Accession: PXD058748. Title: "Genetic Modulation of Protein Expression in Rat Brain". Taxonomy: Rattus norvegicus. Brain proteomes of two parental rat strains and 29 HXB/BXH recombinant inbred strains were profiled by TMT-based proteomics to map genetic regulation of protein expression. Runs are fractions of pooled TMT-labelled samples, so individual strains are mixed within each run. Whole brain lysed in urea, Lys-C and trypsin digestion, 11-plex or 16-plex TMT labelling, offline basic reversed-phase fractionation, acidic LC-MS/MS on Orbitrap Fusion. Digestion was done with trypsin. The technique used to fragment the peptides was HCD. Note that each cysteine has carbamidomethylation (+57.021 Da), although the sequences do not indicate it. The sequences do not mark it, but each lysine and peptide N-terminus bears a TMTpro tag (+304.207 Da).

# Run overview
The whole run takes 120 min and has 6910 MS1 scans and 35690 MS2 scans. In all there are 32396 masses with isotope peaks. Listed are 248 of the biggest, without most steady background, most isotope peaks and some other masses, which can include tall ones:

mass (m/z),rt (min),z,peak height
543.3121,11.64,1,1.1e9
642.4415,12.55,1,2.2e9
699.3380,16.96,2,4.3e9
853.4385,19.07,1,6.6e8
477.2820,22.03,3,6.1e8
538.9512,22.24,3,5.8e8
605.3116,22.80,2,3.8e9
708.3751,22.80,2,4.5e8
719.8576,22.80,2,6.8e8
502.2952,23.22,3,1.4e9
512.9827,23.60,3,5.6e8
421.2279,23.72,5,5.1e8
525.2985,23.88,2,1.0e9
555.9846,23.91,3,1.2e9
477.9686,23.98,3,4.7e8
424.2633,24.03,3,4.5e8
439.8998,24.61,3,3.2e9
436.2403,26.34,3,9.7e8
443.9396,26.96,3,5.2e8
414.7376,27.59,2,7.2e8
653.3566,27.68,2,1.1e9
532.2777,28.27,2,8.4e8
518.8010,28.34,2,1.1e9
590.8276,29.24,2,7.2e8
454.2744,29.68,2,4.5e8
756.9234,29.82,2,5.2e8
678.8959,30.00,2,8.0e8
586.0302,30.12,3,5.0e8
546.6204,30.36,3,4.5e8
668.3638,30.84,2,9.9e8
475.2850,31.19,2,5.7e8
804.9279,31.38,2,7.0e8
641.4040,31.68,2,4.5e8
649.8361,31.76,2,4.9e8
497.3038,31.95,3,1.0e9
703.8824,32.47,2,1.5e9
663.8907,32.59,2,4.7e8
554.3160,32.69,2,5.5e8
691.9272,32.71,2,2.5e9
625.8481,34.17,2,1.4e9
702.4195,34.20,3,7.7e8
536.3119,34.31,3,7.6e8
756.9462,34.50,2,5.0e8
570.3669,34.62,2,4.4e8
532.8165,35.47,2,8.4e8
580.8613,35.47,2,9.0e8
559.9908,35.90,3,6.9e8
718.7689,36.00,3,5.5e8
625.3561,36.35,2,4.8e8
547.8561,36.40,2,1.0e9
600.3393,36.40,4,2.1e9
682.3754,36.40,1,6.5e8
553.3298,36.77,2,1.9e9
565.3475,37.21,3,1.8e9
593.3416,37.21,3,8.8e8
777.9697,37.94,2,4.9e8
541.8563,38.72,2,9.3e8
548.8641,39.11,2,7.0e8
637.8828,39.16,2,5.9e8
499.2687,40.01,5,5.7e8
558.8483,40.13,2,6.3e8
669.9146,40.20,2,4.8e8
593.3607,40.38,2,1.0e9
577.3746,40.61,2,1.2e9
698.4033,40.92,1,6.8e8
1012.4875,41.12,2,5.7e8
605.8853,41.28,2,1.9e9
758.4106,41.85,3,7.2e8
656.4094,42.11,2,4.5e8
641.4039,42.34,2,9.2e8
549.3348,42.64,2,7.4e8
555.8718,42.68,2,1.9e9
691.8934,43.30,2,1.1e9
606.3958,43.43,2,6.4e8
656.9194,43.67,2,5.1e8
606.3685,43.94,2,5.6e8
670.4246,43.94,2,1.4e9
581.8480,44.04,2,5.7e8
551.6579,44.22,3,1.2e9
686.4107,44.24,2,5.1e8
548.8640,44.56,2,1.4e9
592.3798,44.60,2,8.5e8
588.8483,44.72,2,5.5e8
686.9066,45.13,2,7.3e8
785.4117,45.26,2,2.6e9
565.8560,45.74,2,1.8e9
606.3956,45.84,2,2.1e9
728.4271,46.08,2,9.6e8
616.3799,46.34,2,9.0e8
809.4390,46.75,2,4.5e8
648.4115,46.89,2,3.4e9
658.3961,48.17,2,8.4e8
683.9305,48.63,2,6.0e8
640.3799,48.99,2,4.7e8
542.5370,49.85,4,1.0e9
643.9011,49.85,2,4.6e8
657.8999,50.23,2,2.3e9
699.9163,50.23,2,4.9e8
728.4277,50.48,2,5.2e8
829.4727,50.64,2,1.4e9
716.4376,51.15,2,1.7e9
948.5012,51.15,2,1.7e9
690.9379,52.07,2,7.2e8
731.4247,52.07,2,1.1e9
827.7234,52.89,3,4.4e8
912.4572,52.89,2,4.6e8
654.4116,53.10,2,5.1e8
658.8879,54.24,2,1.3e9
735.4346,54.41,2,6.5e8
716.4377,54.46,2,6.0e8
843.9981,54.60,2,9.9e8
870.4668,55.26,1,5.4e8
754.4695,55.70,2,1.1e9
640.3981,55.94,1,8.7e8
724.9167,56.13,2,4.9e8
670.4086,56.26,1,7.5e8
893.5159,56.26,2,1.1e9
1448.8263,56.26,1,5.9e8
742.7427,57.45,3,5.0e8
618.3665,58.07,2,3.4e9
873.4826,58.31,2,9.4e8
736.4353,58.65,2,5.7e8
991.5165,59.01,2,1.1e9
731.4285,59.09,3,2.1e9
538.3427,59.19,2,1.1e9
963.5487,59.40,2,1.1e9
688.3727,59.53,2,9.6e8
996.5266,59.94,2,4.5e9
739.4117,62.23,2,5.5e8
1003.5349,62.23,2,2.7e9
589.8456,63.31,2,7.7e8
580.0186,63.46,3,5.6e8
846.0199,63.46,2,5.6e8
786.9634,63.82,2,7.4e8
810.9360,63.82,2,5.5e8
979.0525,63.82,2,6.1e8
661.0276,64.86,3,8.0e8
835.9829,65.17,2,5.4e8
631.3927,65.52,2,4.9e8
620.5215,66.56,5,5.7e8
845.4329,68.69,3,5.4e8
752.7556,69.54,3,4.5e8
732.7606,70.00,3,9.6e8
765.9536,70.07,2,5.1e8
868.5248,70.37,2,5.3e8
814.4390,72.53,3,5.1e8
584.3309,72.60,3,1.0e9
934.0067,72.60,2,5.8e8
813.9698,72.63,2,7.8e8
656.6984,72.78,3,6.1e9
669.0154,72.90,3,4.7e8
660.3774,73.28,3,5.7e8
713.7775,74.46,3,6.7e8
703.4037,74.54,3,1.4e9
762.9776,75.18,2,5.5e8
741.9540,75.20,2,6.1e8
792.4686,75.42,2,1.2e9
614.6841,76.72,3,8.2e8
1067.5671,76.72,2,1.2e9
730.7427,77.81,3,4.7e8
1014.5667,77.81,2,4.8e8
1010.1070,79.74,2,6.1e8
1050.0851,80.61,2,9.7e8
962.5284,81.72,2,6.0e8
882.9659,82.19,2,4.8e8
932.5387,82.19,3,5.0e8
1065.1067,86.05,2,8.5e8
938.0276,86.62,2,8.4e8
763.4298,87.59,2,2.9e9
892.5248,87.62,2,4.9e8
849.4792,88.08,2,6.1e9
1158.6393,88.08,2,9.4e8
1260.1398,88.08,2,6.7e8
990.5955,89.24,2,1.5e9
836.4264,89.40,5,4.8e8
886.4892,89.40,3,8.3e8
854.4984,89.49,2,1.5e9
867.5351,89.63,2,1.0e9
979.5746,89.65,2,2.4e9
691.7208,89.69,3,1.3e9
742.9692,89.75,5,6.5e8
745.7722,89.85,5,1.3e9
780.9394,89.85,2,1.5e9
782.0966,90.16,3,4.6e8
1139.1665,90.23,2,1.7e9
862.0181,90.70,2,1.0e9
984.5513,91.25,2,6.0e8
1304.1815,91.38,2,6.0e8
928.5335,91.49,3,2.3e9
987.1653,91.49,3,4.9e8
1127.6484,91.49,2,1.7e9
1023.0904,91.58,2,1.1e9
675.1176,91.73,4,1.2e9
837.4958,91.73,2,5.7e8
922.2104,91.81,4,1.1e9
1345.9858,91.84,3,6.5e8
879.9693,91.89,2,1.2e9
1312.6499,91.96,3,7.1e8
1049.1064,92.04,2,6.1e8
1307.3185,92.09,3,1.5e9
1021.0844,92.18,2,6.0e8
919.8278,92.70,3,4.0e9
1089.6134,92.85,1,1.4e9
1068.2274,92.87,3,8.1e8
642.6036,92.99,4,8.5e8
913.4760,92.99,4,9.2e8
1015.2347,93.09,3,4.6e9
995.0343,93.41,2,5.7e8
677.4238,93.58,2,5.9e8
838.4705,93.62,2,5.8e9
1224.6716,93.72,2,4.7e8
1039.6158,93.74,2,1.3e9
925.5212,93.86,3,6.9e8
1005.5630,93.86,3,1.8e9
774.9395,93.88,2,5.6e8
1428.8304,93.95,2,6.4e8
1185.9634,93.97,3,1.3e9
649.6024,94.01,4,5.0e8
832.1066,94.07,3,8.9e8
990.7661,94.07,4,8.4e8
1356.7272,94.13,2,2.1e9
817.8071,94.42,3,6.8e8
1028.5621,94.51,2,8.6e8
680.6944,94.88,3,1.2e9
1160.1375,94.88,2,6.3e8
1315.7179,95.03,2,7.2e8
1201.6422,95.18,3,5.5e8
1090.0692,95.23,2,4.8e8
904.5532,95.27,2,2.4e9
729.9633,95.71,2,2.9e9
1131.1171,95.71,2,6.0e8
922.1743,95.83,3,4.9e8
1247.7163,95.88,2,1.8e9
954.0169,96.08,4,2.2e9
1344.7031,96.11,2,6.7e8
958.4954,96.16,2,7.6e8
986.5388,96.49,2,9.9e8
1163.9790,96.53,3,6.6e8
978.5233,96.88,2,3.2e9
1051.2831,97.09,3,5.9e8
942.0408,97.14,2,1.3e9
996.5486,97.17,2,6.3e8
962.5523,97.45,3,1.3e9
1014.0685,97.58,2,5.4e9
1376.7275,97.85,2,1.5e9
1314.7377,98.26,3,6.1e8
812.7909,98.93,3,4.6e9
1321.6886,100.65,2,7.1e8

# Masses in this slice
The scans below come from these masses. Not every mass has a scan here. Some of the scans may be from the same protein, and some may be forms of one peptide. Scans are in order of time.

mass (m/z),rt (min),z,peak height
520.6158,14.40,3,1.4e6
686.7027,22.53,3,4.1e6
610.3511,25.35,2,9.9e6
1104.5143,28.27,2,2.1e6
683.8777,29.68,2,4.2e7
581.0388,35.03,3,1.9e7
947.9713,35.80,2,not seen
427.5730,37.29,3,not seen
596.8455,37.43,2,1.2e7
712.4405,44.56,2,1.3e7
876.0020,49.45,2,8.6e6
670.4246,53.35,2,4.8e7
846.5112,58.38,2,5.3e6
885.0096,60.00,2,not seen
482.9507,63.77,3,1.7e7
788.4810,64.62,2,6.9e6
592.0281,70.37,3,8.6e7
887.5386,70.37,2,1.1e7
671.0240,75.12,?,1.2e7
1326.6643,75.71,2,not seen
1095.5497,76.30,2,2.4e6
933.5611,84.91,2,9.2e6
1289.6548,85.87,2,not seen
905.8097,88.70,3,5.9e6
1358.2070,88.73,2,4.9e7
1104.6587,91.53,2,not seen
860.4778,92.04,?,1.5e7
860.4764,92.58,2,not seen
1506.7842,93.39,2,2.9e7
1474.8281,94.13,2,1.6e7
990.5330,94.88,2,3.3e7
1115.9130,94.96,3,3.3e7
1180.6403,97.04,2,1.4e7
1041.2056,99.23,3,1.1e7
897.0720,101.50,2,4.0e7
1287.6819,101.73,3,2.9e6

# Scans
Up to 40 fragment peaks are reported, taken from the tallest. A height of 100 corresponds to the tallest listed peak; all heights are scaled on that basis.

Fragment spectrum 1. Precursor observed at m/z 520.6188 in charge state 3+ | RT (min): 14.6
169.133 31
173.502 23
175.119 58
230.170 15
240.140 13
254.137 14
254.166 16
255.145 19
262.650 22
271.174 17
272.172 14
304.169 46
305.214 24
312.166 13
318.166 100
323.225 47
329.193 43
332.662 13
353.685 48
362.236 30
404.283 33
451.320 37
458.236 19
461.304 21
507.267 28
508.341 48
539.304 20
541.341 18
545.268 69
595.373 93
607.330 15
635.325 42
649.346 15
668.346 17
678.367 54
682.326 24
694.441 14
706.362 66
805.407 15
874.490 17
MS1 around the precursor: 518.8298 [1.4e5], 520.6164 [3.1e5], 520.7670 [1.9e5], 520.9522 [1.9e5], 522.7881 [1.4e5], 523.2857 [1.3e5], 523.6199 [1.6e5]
Leading candidate: VHVDHEVAHGR, 99%
Peak annotations:
mz,ion
175.12,y1
539.30,y5
668.35,y6
805.41,y7
404.28,b1
541.34,b2
271.17,b2++
874.49,b5-H2O
305.21,cleaved tag

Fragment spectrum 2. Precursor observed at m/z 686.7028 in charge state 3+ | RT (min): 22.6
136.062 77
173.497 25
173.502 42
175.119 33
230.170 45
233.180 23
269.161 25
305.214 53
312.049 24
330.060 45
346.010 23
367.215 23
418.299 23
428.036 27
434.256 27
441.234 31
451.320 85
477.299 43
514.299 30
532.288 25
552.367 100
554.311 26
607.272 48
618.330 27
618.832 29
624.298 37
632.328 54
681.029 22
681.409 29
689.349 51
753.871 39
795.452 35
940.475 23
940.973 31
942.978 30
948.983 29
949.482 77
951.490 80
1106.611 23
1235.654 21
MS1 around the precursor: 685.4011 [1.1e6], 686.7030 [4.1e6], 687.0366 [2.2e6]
Leading candidate: IREGESSAENETK, 99%
Peak annotations:
mz,ion
451.32,y1
552.37,y2
681.41,y3
795.45,y4
418.30,b1
532.29,b7++
632.33,b9++
689.35,b10++
753.87,b11++
681.03,prec-NH3+++
305.21,cleaved tag

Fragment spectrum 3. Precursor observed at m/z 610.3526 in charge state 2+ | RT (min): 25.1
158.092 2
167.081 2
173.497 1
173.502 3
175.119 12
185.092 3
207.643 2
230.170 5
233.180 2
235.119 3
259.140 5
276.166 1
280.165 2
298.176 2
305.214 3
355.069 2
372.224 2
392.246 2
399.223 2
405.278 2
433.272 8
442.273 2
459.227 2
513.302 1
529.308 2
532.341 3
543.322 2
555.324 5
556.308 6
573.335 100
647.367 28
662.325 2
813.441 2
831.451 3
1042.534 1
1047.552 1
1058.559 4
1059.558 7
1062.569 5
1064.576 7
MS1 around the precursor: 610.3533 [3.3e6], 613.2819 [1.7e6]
Leading candidate: QVDPSITR, 99%
Peak annotations:
mz,ion
175.12,y1
276.17,y2
573.34,y5
433.27,b1
532.34,b2
647.37,b3
831.45,b5
158.09,y1-NH3
259.14,y2-NH3
372.22,y3-NH3
555.32,y5-H2O
556.31,y5-NH3
813.44,b5-H2O
405.28,a1
167.08,int. PS-H2O
185.09,int. PS
280.17,int. PSI-H2O
298.18,int. PSI
399.22,int. PSIT
305.21,cleaved tag

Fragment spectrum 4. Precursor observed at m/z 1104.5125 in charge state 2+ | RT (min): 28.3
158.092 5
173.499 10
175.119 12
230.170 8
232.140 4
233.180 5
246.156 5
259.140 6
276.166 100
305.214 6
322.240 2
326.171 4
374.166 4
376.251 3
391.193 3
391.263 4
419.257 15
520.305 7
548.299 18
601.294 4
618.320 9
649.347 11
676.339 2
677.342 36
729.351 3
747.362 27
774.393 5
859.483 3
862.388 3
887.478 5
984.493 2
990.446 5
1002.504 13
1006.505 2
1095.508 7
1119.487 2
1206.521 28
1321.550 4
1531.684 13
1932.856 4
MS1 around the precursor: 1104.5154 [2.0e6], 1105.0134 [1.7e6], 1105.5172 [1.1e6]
Leading candidate: NEEPIDSEQDENIDTR, 99%
Peak annotations:
mz,ion
175.12,y1
276.17,y2
391.19,y3
618.32,y5
747.36,y6
862.39,y7
990.45,y8
1119.49,y9
1206.52,y10
1321.55,y11
1531.68,y13
419.26,b1
548.30,b2
677.34,b3
774.39,b4
887.48,b5
1002.50,b6
1932.86,b14
158.09,y1-NH3
259.14,y2-NH3
374.17,y3-NH3
601.29,y5-NH3
729.35,y6-H2O
984.49,b6-H2O
391.26,a1
520.31,a2
649.35,a3
859.48,a5
1095.51,prec-H2O++
326.17,int. PID
305.21,cleaved tag

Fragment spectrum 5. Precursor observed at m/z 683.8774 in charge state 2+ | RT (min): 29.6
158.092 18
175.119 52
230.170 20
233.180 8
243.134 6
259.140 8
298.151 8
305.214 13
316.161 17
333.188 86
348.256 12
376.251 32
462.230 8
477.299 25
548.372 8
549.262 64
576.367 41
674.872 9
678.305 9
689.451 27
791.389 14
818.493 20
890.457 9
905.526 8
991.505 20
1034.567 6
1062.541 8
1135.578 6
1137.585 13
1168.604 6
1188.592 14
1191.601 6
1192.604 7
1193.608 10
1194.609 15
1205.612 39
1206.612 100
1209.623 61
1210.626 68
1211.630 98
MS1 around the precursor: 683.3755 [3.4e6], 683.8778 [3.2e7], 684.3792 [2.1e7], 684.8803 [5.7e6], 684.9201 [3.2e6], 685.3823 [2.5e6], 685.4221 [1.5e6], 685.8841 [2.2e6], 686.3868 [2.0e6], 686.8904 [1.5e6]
Leading candidate: ATVLESEGTR, 99%
Peak annotations:
mz,ion
175.12,y1
333.19,y3
462.23,y4
549.26,y5
678.31,y6
791.39,y7
890.46,y8
991.51,y9
376.25,b1
477.30,b2
576.37,b3
689.45,b4
818.49,b5
905.53,b6
1034.57,b7
158.09,y1-NH3
259.14,y2-NH3
316.16,y3-NH3
348.26,a1
548.37,a3
674.87,prec-H2O++
243.13,int. LE
305.21,cleaved tag

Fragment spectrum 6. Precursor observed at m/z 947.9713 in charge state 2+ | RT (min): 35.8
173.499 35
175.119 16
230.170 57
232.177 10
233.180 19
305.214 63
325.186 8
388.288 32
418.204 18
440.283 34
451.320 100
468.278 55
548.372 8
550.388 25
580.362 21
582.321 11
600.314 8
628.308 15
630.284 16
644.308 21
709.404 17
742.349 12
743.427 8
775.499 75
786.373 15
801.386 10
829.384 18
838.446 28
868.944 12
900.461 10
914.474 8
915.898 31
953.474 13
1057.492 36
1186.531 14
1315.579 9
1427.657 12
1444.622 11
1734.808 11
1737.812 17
Leading candidate: YCNSLDEEEK, 99%
Peak annotations:
mz,ion
451.32,y1
580.36,y2
709.40,y3
838.45,y4
953.47,y5
1427.66,y9
468.28,b1
628.31,b2
742.35,b3
829.38,b4
1057.49,b6
1186.53,b7
1315.58,b8
1444.62,b9
440.28,a1
600.31,a2
801.39,a4
305.21,cleaved tag

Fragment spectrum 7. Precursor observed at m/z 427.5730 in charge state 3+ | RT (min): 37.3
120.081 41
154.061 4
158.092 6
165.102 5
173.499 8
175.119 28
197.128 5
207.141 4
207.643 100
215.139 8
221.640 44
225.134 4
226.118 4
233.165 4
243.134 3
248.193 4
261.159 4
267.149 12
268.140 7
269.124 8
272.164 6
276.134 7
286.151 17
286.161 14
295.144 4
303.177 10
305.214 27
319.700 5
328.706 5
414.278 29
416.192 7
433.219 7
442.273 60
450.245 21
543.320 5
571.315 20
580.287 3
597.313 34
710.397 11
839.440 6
Leading candidate: HEIFFQR, 98%
Peak annotations:
mz,ion
175.12,y1
303.18,y2
450.25,y3
597.31,y4
710.40,y5
839.44,y6
442.27,b1
221.64,b1++
571.32,b2
286.16,b2++
158.09,y1-NH3
286.15,y2-NH3
433.22,y3-NH3
580.29,y4-NH3
414.28,a1
543.32,a2
215.14,int. EI-CO
233.17,int. IF-CO
243.13,int. EI
261.16,int. IF
267.15,int. FF-CO
276.13,int. FQ
295.14,int. FF
120.08,imm(F)
305.21,cleaved tag

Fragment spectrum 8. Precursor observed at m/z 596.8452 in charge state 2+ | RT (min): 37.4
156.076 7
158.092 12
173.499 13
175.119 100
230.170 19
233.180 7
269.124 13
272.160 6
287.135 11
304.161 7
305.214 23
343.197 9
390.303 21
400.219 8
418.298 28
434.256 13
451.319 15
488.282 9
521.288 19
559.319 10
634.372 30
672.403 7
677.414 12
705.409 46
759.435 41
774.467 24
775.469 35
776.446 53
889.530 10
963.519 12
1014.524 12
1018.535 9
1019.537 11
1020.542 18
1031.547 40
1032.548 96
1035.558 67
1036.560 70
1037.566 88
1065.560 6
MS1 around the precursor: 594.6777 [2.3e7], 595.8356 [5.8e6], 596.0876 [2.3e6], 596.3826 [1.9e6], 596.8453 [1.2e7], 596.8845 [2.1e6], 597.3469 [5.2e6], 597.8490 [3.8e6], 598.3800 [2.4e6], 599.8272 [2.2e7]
Leading candidate: ESLAAIER, 99%
Peak annotations:
mz,ion
175.12,y1
304.16,y2
488.28,y4
559.32,y5
672.40,y6
759.44,y7
434.26,b1
521.29,b2
634.37,b3
705.41,b4
776.45,b5
889.53,b6
158.09,y1-NH3
287.14,y2-NH3
400.22,y3-NH3
677.41,a4
272.16,int. SLA
343.20,int. SLAA
305.21,cleaved tag

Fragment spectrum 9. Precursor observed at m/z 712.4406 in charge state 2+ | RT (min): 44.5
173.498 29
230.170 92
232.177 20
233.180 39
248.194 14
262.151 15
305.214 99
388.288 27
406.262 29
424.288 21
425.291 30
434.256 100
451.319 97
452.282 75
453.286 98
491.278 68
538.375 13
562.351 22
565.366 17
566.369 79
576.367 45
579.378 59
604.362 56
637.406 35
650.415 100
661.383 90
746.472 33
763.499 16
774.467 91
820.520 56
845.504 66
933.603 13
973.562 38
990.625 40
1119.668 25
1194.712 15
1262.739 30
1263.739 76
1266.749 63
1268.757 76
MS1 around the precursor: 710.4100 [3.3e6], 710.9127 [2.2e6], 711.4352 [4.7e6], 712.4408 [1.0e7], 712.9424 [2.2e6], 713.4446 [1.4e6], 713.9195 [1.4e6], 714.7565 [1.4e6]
Leading candidate: EGLGLAQK, 99%
Peak annotations:
mz,ion
451.32,y1
579.38,y2
650.42,y3
763.50,y4
820.52,y5
933.60,y6
990.63,y7
434.26,b1
491.28,b2
604.36,b3
661.38,b4
774.47,b5
845.50,b6
973.56,b7
562.35,y2-NH3
746.47,y4-NH3
406.26,a1
576.37,a3
305.21,cleaved tag

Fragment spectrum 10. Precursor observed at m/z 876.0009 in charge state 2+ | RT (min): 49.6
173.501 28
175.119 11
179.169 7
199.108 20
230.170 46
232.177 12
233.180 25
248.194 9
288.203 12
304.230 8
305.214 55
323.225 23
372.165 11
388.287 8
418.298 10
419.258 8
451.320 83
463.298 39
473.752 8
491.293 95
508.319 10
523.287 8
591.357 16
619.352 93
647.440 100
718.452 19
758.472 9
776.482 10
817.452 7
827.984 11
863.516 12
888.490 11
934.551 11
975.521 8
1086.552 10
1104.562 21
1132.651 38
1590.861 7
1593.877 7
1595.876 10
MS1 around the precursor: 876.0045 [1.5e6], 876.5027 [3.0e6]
Leading candidate: WQPTASEPVK, 99%
Peak annotations:
mz,ion
451.32,y1
647.44,y3
776.48,y4
863.52,y5
934.55,y6
1132.65,y8
491.29,b1
619.35,b2
817.45,b4
888.49,b5
975.52,b6
1104.56,b7
758.47,y4-H2O
1086.55,b7-H2O
463.30,a1
591.36,a2
199.11,int. PT
305.21,cleaved tag

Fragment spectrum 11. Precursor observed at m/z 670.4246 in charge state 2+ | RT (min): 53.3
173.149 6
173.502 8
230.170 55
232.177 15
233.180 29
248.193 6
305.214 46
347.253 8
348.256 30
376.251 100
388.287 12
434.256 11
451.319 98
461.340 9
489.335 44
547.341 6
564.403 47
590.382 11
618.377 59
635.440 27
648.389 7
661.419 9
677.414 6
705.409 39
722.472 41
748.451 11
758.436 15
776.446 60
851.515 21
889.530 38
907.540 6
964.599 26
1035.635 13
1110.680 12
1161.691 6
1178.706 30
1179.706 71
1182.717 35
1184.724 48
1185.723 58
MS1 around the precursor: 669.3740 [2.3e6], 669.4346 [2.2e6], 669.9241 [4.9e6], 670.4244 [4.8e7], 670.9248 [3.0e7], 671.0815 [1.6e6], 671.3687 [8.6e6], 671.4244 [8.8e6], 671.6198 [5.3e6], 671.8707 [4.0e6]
Leading candidate: ALESALK, 90%
Peak annotations:
mz,ion
451.32,y1
564.40,y2
635.44,y3
722.47,y4
851.52,y5
964.60,y6
376.25,b1
489.34,b2
618.38,b3
705.41,b4
776.45,b5
889.53,b6
758.44,b5-H2O
348.26,a1
461.34,a2
590.38,a3
677.41,a4
748.45,a5
661.42,prec-H2O++
305.21,cleaved tag

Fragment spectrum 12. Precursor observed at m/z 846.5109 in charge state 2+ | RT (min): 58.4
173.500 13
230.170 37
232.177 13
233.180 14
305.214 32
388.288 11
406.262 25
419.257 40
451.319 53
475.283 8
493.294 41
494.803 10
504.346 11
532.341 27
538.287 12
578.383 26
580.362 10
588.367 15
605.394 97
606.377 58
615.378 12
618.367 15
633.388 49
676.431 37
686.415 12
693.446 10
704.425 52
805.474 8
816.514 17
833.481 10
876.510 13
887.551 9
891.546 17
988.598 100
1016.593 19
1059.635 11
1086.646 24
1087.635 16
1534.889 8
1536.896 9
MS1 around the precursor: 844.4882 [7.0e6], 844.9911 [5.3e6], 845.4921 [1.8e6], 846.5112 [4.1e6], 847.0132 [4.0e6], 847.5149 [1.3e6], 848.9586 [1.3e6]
Leading candidate: NLTAPPTLEK, 99%
Peak annotations:
mz,ion
451.32,y1
580.36,y2
693.45,y3
891.55,y5
988.60,y6
494.80,y6++
1059.64,y7
419.26,b1
532.34,b2
633.39,b3
704.43,b4
615.38,b3-H2O
686.42,b4-H2O
504.35,a2
605.39,a3
676.43,a4
538.29,int. PPTLE
305.21,cleaved tag

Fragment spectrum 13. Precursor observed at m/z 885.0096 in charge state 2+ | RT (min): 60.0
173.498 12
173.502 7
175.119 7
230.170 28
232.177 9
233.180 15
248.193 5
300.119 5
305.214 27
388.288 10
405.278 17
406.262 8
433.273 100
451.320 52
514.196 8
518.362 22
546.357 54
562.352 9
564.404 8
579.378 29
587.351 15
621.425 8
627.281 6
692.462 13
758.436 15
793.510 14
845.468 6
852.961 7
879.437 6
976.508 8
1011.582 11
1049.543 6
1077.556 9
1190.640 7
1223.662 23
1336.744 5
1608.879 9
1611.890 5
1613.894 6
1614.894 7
Leading candidate: QLPDSMTIQK, 99%
Peak annotations:
mz,ion
451.32,y1
579.38,y2
692.46,y3
793.51,y4
1011.58,y6
1223.66,y8
1336.74,y9
433.27,b1
546.36,b2
758.44,b4
845.47,b5
976.51,b6
1077.56,b7
1190.64,b8
562.35,y2-NH3
405.28,a1
518.36,a2
300.12,int. PDS
305.21,cleaved tag

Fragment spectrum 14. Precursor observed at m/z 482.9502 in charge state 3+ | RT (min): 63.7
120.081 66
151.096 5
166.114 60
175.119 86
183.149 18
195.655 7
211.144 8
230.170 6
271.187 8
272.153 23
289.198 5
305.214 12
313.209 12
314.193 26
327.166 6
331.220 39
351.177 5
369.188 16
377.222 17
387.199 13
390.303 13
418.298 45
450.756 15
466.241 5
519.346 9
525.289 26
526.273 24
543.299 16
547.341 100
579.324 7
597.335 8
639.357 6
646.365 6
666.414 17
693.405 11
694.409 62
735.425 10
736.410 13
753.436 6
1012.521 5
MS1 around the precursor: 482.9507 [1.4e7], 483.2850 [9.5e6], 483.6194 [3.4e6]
Leading candidate: IEFPLPDRR, 99%
Peak annotations:
mz,ion
175.12,y1
331.22,y2
166.11,y2++
543.30,y4
272.15,y4++
753.44,y6
377.22,y6++
450.76,y7++
418.30,b1
547.34,b2
694.41,b3
313.21,y2-H2O
314.19,y2-NH3
525.29,y4-H2O
526.27,y4-NH3
639.36,y5-NH3
735.43,y6-H2O
736.41,y6-NH3
1012.52,y8-NH3
390.30,a1
519.35,a2
666.41,a3
183.15,int. PL-CO
211.14,int. PL
369.19,int. PDR
579.32,int. PLPDR
120.08,imm(F)
305.21,cleaved tag

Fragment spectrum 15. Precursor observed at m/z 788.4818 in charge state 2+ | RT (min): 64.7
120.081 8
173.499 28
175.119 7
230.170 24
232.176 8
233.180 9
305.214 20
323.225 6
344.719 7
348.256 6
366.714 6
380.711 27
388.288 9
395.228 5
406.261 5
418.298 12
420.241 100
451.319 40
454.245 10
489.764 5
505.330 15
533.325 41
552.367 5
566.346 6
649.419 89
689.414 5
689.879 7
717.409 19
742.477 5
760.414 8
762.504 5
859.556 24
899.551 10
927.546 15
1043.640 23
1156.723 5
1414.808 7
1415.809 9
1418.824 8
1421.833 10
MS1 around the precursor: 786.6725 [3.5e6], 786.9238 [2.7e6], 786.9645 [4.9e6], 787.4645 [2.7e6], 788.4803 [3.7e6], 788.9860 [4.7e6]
Leading candidate: DLPSPLPTK, 99%
Peak annotations:
mz,ion
451.32,y1
552.37,y2
649.42,y3
762.50,y4
859.56,y5
1043.64,y7
1156.72,y8
420.24,b1
533.33,b2
717.41,b4
927.55,b6
505.33,a2
689.41,a4
899.55,a6
395.23,int. LPSP
305.21,cleaved tag

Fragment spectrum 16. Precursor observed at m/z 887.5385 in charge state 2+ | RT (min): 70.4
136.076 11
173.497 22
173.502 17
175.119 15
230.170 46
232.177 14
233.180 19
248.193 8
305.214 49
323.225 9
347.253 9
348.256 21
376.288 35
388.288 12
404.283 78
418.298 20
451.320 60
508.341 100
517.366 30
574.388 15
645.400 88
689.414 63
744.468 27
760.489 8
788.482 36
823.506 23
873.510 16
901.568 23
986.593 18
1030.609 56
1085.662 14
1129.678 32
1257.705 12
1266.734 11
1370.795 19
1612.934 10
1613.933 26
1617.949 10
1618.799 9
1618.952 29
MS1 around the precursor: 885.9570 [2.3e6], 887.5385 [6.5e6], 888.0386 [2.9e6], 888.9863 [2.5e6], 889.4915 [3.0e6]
Leading candidate: VLGDVIEVHGK, 99%
Peak annotations:
mz,ion
451.32,y1
508.34,y2
645.40,y3
744.47,y4
873.51,y5
986.59,y6
1085.66,y7
1257.71,y9
1370.80,y10
404.28,b1
517.37,b2
574.39,b3
689.41,b4
788.48,b5
901.57,b6
1030.61,b7
1129.68,b8
1266.73,b9
376.29,a1
760.49,a5
305.21,cleaved tag

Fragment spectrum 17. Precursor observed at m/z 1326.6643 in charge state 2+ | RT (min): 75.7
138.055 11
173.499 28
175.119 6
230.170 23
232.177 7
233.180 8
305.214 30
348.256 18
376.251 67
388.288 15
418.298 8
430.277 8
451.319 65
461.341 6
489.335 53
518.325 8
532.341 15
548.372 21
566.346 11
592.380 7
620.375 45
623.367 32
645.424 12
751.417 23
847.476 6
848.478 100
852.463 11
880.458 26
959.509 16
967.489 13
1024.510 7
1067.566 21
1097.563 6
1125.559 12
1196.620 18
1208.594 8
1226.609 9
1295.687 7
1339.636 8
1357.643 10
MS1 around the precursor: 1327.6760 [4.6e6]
Leading candidate: ALMMESGTTMVGYQPQGDK, 99%
Peak annotations:
mz,ion
451.32,y1
566.35,y2
623.37,y3
848.48,y5
1196.62,y8
1295.69,y9
376.25,b1
489.34,b2
620.38,b3
751.42,b4
880.46,b5
967.49,b6
1024.51,b7
1125.56,b8
1226.61,b9
1357.64,b10
959.51,y6-NH3
1208.59,b9-H2O
1339.64,b10-H2O
348.26,a1
461.34,a2
592.38,a3
852.46,a5
1097.56,a8
305.21,cleaved tag

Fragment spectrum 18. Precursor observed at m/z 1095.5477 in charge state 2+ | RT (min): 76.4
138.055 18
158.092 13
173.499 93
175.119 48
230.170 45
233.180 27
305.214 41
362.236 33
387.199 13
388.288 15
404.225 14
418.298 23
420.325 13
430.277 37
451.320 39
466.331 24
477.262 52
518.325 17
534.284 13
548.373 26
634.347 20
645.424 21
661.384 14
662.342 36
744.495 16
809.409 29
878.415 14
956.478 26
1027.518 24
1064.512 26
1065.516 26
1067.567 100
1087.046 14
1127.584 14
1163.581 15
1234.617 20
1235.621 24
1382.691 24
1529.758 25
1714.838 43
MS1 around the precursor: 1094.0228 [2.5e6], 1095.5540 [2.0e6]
Leading candidate: GDGQFFAVSVVCSQTGAR, 99%
Peak annotations:
mz,ion
175.12,y1
404.23,y4
878.42,y8
1064.51,y10
1163.58,y11
1234.62,y12
362.24,b1
477.26,b2
534.28,b3
662.34,b4
809.41,b5
956.48,b6
1027.52,b7
158.09,y1-NH3
387.20,y4-NH3
634.35,a4
305.21,cleaved tag
1065.52,y10 M+1
1235.62,y12 M+1

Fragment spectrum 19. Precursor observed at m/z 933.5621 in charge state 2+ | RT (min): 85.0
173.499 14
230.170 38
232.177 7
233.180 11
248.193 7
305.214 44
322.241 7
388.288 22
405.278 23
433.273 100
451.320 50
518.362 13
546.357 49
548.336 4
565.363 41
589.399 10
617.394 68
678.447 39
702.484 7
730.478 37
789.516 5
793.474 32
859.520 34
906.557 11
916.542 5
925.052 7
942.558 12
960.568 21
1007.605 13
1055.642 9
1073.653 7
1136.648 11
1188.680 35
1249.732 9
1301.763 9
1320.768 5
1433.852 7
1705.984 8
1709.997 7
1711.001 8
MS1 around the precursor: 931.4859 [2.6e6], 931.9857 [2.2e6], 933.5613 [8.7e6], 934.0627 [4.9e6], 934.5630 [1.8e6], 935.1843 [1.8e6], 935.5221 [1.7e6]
Leading candidate: QLALETIDINK, 99%
Peak annotations:
mz,ion
451.32,y1
565.36,y2
678.45,y3
793.47,y4
906.56,y5
1007.61,y6
1136.65,y7
1249.73,y8
1320.77,y9
1433.85,y10
433.27,b1
546.36,b2
617.39,b3
730.48,b4
859.52,b5
960.57,b6
1073.65,b7
1188.68,b8
1301.76,b9
548.34,y2-NH3
942.56,b6-H2O
1055.64,b7-H2O
405.28,a1
518.36,a2
589.40,a3
702.48,a4
925.05,prec-NH3++
305.21,cleaved tag

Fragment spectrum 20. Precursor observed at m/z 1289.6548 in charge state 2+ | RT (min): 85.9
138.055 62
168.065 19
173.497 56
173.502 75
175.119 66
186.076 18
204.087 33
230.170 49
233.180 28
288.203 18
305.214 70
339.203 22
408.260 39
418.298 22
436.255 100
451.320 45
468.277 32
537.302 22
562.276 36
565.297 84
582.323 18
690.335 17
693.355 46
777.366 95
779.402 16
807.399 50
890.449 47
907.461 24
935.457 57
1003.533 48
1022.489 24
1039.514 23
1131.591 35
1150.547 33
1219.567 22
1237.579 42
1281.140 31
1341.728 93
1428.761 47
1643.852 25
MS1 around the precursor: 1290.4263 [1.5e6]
Leading candidate: MEQNQSQSPLQLLSQCNIR, 99%
Peak annotations:
mz,ion
175.12,y1
288.20,y2
562.28,y4
690.34,y5
777.37,y6
890.45,y7
1003.53,y8
1131.59,y9
1341.73,y11
1428.76,y12
1643.85,y14
436.26,b1
565.30,b2
693.36,b3
807.40,b4
935.46,b5
1022.49,b6
1150.55,b7
1237.58,b8
1219.57,b8-H2O
408.26,a1
537.30,a2
779.40,a4
907.46,a5
1281.14,prec-NH3++
339.20,int. PLQ
305.21,cleaved tag

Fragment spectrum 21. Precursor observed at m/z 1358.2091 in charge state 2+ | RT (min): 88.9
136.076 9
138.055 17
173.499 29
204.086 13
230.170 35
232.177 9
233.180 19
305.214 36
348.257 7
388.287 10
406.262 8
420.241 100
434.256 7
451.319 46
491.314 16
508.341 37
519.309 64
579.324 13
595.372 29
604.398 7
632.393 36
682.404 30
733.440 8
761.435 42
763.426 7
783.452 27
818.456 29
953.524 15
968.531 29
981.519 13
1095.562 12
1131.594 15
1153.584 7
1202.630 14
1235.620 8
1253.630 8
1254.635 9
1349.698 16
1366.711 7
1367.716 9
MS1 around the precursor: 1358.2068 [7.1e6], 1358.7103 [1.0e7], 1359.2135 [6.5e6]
Leading candidate: DVLEGYNGTIFAYGQTSSGK, 99%
Peak annotations:
mz,ion
451.32,y1
508.34,y2
595.37,y3
682.40,y4
783.45,y5
968.53,y7
1131.59,y8
1202.63,y9
1349.70,y10
420.24,b1
519.31,b2
632.39,b3
761.44,b4
818.46,b5
981.52,b6
1095.56,b7
1253.63,b9
1366.71,b10
1235.62,b9-H2O
491.31,a2
604.40,a3
733.44,a4
953.52,a6
136.08,imm(Y)
305.21,cleaved tag
1254.64,b9 M+1
1367.72,b10 M+1

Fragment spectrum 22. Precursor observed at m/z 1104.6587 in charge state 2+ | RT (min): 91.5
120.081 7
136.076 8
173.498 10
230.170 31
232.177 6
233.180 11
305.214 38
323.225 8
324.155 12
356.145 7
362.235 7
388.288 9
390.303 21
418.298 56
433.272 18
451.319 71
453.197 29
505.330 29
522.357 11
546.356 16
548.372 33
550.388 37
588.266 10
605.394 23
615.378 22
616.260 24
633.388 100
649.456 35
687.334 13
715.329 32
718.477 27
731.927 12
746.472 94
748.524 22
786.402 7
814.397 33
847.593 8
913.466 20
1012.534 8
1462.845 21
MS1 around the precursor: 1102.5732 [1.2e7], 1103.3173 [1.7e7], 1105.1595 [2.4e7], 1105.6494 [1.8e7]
Leading candidate: LSQLPPEEYVVVVK, 99%
Peak annotations:
mz,ion
451.32,y1
550.39,y2
649.46,y3
748.52,y4
847.59,y5
1462.85,y10
731.93,y10++
418.30,b1
505.33,b2
633.39,b3
746.47,b4
615.38,b3-H2O
390.30,a1
605.39,a3
718.48,a4
324.16,int. PPE
356.15,int. PEE
453.20,int. PPEE
616.26,int. PPEEY
715.33,int. PPEEYV
136.08,imm(Y)
305.21,cleaved tag

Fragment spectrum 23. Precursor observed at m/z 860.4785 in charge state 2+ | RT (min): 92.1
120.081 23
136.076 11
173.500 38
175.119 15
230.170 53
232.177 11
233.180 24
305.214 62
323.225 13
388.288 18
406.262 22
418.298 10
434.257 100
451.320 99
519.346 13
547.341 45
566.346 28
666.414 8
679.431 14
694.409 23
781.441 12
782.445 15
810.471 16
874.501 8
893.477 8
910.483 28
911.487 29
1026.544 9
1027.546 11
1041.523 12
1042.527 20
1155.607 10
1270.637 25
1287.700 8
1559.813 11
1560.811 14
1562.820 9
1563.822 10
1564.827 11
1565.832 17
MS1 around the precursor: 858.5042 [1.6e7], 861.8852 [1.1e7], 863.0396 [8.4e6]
Leading candidate: ELFSEMLDK, 99%
Peak annotations:
mz,ion
451.32,y1
566.35,y2
679.43,y3
810.47,y4
1026.54,y6
434.26,b1
547.34,b2
694.41,b3
781.44,b4
910.48,b5
1041.52,b6
1155.61,y7-H2O
406.26,a1
519.35,a2
666.41,a3
120.08,imm(F)
305.21,cleaved tag
911.49,b5 M+1
1027.55,y6 M+1

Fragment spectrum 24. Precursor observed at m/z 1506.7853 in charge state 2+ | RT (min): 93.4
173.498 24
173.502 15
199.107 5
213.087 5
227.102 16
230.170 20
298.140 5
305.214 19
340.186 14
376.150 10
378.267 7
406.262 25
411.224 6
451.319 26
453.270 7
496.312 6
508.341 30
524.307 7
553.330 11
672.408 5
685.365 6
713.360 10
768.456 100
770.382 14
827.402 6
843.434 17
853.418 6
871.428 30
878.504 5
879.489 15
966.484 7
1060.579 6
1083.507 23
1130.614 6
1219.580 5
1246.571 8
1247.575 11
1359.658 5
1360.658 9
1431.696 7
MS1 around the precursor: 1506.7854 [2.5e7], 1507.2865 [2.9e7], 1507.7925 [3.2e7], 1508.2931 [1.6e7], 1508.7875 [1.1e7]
Leading candidate: TFCGTPDYIAPEIIAYQPYGK, 99%
Peak annotations:
mz,ion
451.32,y1
508.34,y2
768.46,y4
1130.61,y7
406.26,b1
553.33,b2
713.36,b3
770.38,b4
871.43,b5
1083.51,b7
1246.57,b8
1359.66,b9
879.49,y5-NH3
853.42,b5-H2O
378.27,a1
685.37,a3
843.43,a5
199.11,int. TP
213.09,int. PD
227.10,int. PE
298.14,int. APE
340.19,int. PEI
376.15,int. PDY
411.22,int. IAPE
453.27,int. PEII
524.31,int. PEIIA
305.21,cleaved tag
1247.58,b8 M+1

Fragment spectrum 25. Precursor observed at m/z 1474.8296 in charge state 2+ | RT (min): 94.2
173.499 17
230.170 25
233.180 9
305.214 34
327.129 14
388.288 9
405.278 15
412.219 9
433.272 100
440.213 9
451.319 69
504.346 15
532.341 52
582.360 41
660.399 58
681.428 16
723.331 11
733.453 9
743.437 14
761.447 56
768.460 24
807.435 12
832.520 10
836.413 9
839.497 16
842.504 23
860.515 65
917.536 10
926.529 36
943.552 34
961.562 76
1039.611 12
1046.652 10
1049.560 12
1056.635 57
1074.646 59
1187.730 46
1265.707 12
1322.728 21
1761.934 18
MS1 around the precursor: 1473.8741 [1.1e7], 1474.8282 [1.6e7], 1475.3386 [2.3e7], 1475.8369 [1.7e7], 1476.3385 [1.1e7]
Leading candidate: QVQTVTLIPGDGIGPEISASVMK, 99%
Peak annotations:
mz,ion
451.32,y1
582.36,y2
681.43,y3
768.46,y4
839.50,y5
926.53,y6
1039.61,y7
1265.71,y9
1322.73,y10
1761.93,y15
433.27,b1
532.34,b2
660.40,b3
761.45,b4
860.52,b5
961.56,b6
1074.65,b7
1187.73,b8
743.44,b4-H2O
842.50,b5-H2O
943.55,b6-H2O
1056.64,b7-H2O
405.28,a1
504.35,a2
733.45,a4
832.52,a5
1046.65,a7
327.13,int. PGDG
440.21,int. PGDGI
305.21,cleaved tag

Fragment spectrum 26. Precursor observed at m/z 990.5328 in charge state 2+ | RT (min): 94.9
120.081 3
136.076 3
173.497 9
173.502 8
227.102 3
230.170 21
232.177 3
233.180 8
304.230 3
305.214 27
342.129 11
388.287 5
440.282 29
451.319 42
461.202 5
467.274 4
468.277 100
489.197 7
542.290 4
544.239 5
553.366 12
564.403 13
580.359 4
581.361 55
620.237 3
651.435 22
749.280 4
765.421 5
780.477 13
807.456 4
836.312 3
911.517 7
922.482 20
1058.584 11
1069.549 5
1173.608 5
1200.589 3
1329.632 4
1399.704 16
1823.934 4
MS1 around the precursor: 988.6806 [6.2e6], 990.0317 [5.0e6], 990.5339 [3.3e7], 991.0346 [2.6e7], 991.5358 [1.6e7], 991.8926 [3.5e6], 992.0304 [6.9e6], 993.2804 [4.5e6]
Leading candidate: YLPEDFMESLK, 99%
Peak annotations:
mz,ion
451.32,y1
564.40,y2
651.44,y3
780.48,y4
911.52,y5
1058.58,y6
1173.61,y7
1399.70,y9
468.28,b1
581.36,b2
807.46,b4
922.48,b5
1069.55,b6
1200.59,b7
1329.63,b8
440.28,a1
553.37,a2
227.10,int. PE
342.13,int. PED
461.20,int. MESL
489.20,int. PEDF
620.24,int. PEDFM
749.28,int. PEDFME
120.08,imm(F)
136.08,imm(Y)
305.21,cleaved tag

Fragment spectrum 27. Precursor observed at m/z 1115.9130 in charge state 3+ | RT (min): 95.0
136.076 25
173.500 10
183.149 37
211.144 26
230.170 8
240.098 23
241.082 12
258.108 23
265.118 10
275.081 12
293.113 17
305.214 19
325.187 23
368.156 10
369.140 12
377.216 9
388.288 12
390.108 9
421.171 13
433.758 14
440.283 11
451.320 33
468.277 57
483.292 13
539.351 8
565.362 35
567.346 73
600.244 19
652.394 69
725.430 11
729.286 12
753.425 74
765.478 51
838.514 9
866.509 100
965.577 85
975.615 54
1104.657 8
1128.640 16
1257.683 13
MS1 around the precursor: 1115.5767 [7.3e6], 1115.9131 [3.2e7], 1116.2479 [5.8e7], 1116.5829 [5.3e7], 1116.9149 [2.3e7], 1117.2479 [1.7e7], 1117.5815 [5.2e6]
Leading candidate: YVWLVYEQEQPLNCDEPILSNK, 99%
Peak annotations:
mz,ion
451.32,y1
565.36,y2
652.39,y3
765.48,y4
975.62,y6
1104.66,y7
468.28,b1
567.35,b2
753.43,b3
866.51,b4
965.58,b5
1128.64,b6
1257.68,b7
440.28,a1
539.35,a2
725.43,a3
838.51,a4
183.15,int. PL-CO
211.14,int. PL
240.10,int. EQ-H2O
258.11,int. EQ
265.12,int. YE-CO
275.08,int. NC
293.11,int. YE
325.19,int. PLN
390.11,int. NCD
421.17,int. YEQ
600.24,int. PLNCD
729.29,int. PLNCDE
136.08,imm(Y)
305.21,cleaved tag

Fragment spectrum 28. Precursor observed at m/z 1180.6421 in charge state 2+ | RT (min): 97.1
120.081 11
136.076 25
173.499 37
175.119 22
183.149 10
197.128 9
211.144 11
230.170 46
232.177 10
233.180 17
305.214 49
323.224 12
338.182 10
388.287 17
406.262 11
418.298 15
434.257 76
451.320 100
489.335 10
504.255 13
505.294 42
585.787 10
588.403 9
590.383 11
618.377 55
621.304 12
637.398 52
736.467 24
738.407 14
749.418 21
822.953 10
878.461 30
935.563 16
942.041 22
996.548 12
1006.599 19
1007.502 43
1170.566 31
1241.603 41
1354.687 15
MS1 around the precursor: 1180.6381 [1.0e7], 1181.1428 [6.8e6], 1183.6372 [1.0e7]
Leading candidate: EALMEEYAIAAQVWK, 99%
Peak annotations:
mz,ion
451.32,y1
637.40,y2
736.47,y3
935.56,y5
1006.60,y6
434.26,b1
505.29,b2
618.38,b3
749.42,b4
878.46,b5
1007.50,b6
1170.57,b7
1241.60,b8
1354.69,b9
406.26,a1
590.38,a3
136.08,imm(Y)
305.21,cleaved tag

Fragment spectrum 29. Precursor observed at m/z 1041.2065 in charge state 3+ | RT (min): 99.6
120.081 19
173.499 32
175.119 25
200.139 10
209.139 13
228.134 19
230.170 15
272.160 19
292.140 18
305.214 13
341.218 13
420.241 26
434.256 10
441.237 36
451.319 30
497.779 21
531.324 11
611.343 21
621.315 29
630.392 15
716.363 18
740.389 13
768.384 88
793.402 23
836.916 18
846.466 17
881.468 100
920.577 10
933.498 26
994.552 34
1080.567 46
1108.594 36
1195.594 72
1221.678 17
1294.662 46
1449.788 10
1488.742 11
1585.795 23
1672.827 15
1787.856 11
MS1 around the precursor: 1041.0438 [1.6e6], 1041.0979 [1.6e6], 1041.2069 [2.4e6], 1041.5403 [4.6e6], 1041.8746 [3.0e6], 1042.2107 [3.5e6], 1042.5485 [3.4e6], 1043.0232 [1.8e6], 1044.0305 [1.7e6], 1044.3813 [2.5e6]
Leading candidate: DGSGFLINLIDSPGHVDFSSEVTAALR, 99%
Peak annotations:
mz,ion
175.12,y1
531.32,y5
630.39,y6
846.47,y8
933.50,y9
1080.57,y10
1195.59,y11
1294.66,y12
716.36,y13++
1488.74,y14
1585.80,y15
793.40,y15++
1672.83,y16
836.92,y16++
1787.86,y17
420.24,b1
621.32,b4
768.38,b5
881.47,b6
994.55,b7
1108.59,b8
1221.68,b9
1449.79,b11
740.39,a5
200.14,int. IN-CO
228.13,int. IN
272.16,int. VTA
292.14,int. PGH
341.22,int. LIN
120.08,imm(F)
305.21,cleaved tag

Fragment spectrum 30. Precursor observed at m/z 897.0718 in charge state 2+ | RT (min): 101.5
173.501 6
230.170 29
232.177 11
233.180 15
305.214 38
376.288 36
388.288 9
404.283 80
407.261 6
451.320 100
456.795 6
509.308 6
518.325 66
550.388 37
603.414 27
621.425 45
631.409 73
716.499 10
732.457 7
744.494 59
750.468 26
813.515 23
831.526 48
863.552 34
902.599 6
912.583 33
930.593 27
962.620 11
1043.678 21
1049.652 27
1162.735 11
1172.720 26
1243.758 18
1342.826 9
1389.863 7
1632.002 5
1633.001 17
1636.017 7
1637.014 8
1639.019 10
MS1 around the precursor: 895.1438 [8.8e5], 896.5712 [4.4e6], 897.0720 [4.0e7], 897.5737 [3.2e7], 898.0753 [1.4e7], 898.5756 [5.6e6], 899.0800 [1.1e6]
Leading candidate: VNLLSVLEAVK, 99%
Peak annotations:
mz,ion
451.32,y1
550.39,y2
621.43,y3
750.47,y4
863.55,y5
962.62,y6
1049.65,y7
1162.74,y8
1389.86,y10
404.28,b1
518.33,b2
631.41,b3
744.49,b4
831.53,b5
930.59,b6
1043.68,b7
1172.72,b8
1243.76,b9
1342.83,b10
732.46,y4-H2O
813.52,b5-H2O
912.58,b6-H2O
376.29,a1
603.41,a3
716.50,a4
902.60,a6
305.21,cleaved tag

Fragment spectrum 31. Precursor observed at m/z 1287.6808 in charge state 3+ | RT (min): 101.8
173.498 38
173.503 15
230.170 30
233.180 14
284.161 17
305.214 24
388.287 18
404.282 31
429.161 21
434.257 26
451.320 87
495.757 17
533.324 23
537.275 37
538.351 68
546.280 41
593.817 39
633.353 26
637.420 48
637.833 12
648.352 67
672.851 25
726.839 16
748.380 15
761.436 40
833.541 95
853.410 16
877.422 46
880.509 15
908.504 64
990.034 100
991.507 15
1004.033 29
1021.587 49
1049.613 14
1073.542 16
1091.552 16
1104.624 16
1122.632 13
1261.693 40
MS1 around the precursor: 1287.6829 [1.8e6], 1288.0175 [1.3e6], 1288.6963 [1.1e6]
Leading candidate: GGVDDEITLSAYITM(ox)ALLESSLPDTDPVVSK, 90%
Peak annotations:
mz,ion
451.32,y1
538.35,y2
637.42,y3
833.54,y5
1049.61,y7
1261.69,y9
633.35,b4
748.38,b5
877.42,b6
1091.55,b8
1073.54,b8-H2O
429.16,int. PDTD
305.21,cleaved tag

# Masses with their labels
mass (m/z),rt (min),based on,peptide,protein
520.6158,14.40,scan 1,VHVDHEVAHGR,Elp1
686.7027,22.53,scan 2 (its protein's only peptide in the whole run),IREGESSAENETK,Cavin2 (rests on one peptide)
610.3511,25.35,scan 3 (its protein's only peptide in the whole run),QVDPSITR,Memo1 (rests on one peptide)
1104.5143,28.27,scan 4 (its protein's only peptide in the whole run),NEEPIDSEQDENIDTR,Unc5d (rests on one peptide)
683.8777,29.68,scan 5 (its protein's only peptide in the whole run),ATVLESEGTR,Stoml2 (rests on one peptide)
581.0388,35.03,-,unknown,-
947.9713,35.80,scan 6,YCNSLDEEEK,Prickle2
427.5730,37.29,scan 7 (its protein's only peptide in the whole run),HEIFFQR,Paqr8 (rests on one peptide)
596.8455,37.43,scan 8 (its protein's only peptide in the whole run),ESLAAIER,Scn1a (rests on one peptide)
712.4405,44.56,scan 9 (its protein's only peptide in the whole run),EGLGLAQK,Cnot3 (rests on one peptide)
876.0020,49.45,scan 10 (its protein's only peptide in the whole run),WQPTASEPVK,Glyr1 (rests on one peptide)
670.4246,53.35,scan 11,ALESALK,Kif5b (or a close relative)
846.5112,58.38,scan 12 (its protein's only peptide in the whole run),NLTAPPTLEK,Plekha2 (rests on one peptide)
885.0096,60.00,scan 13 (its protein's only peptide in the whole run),QLPDSMTIQK,Tbce (rests on one peptide)
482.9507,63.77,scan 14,IEFPLPDRR,Psmc4
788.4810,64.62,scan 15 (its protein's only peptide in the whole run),DLPSPLPTK,Csdc2 (rests on one peptide)
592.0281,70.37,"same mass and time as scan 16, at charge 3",VLGDVIEVHGK,Cryab
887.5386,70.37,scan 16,VLGDVIEVHGK,Cryab
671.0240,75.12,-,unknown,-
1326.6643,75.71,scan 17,ALMMESGTTMVGYQPQGDK,Gad1
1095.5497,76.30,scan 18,GDGQFFAVSVVCSQTGAR,Elp1
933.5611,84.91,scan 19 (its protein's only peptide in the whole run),QLALETIDINK,Sf3a2 (rests on one peptide)
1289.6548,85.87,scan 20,MEQNQSQSPLQLLSQCNIR,Prickle2
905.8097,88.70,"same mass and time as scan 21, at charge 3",DVLEGYNGTIFAYGQTSSGK,Kif5b (or a close relative)
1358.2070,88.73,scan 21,DVLEGYNGTIFAYGQTSSGK,Kif5b (or a close relative)
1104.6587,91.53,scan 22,LSQLPPEEYVVVVK,Ptk2b
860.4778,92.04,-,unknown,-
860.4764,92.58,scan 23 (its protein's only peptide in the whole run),ELFSEMLDK,Ift27 (rests on one peptide)
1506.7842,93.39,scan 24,TFCGTPDYIAPEIIAYQPYGK,Prkcb1 (or a close relative)
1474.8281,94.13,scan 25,QVQTVTLIPGDGIGPEISASVMK,Idh3a
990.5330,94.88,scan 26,YLPEDFMESLK,Ptk2b
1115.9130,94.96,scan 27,YVWLVYEQEQPLNCDEPILSNK,Pebp1
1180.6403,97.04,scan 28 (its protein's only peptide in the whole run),EALMEEYAIAAQVWK,Ampd3 (rests on one peptide)
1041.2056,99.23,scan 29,DGSGFLINLIDSPGHVDFSSEVTAALR,Eef2
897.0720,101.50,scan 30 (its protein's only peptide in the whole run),VNLLSVLEAVK,Prxl2a (rests on one peptide)
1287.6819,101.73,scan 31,GGVDDEITLSAYITM(ox)ALLESSLPDTDPVVSK,Mug1 (or a close relative)

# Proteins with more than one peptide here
- Scans 1 and 18: 2 peptides of Elongator complex protein 1 (Elp1, Q8VHU4). These scans cover residues 202-219 and 1150-1160 of its 1331 residues.
- Scans 6 and 20: 2 peptides of Prickle planar cell polarity protein 2 (Prickle2, A0ABK0LLG8). These scans cover residues 89-98 and 407-425 of its 847 residues.
- Scans 11 and 21: 2 peptides of Kinesin-1 heavy chain (Kif5b, Q2PQA9). These scans cover residues 72-91 and 876-882 of its 963 residues. Each could also come from a close relative.
- Scans 22 and 26: 2 peptides of Protein-tyrosine kinase 2-beta (Ptk2b, P70600). These scans cover residues 135-145 and 898-911 of its 1009 residues.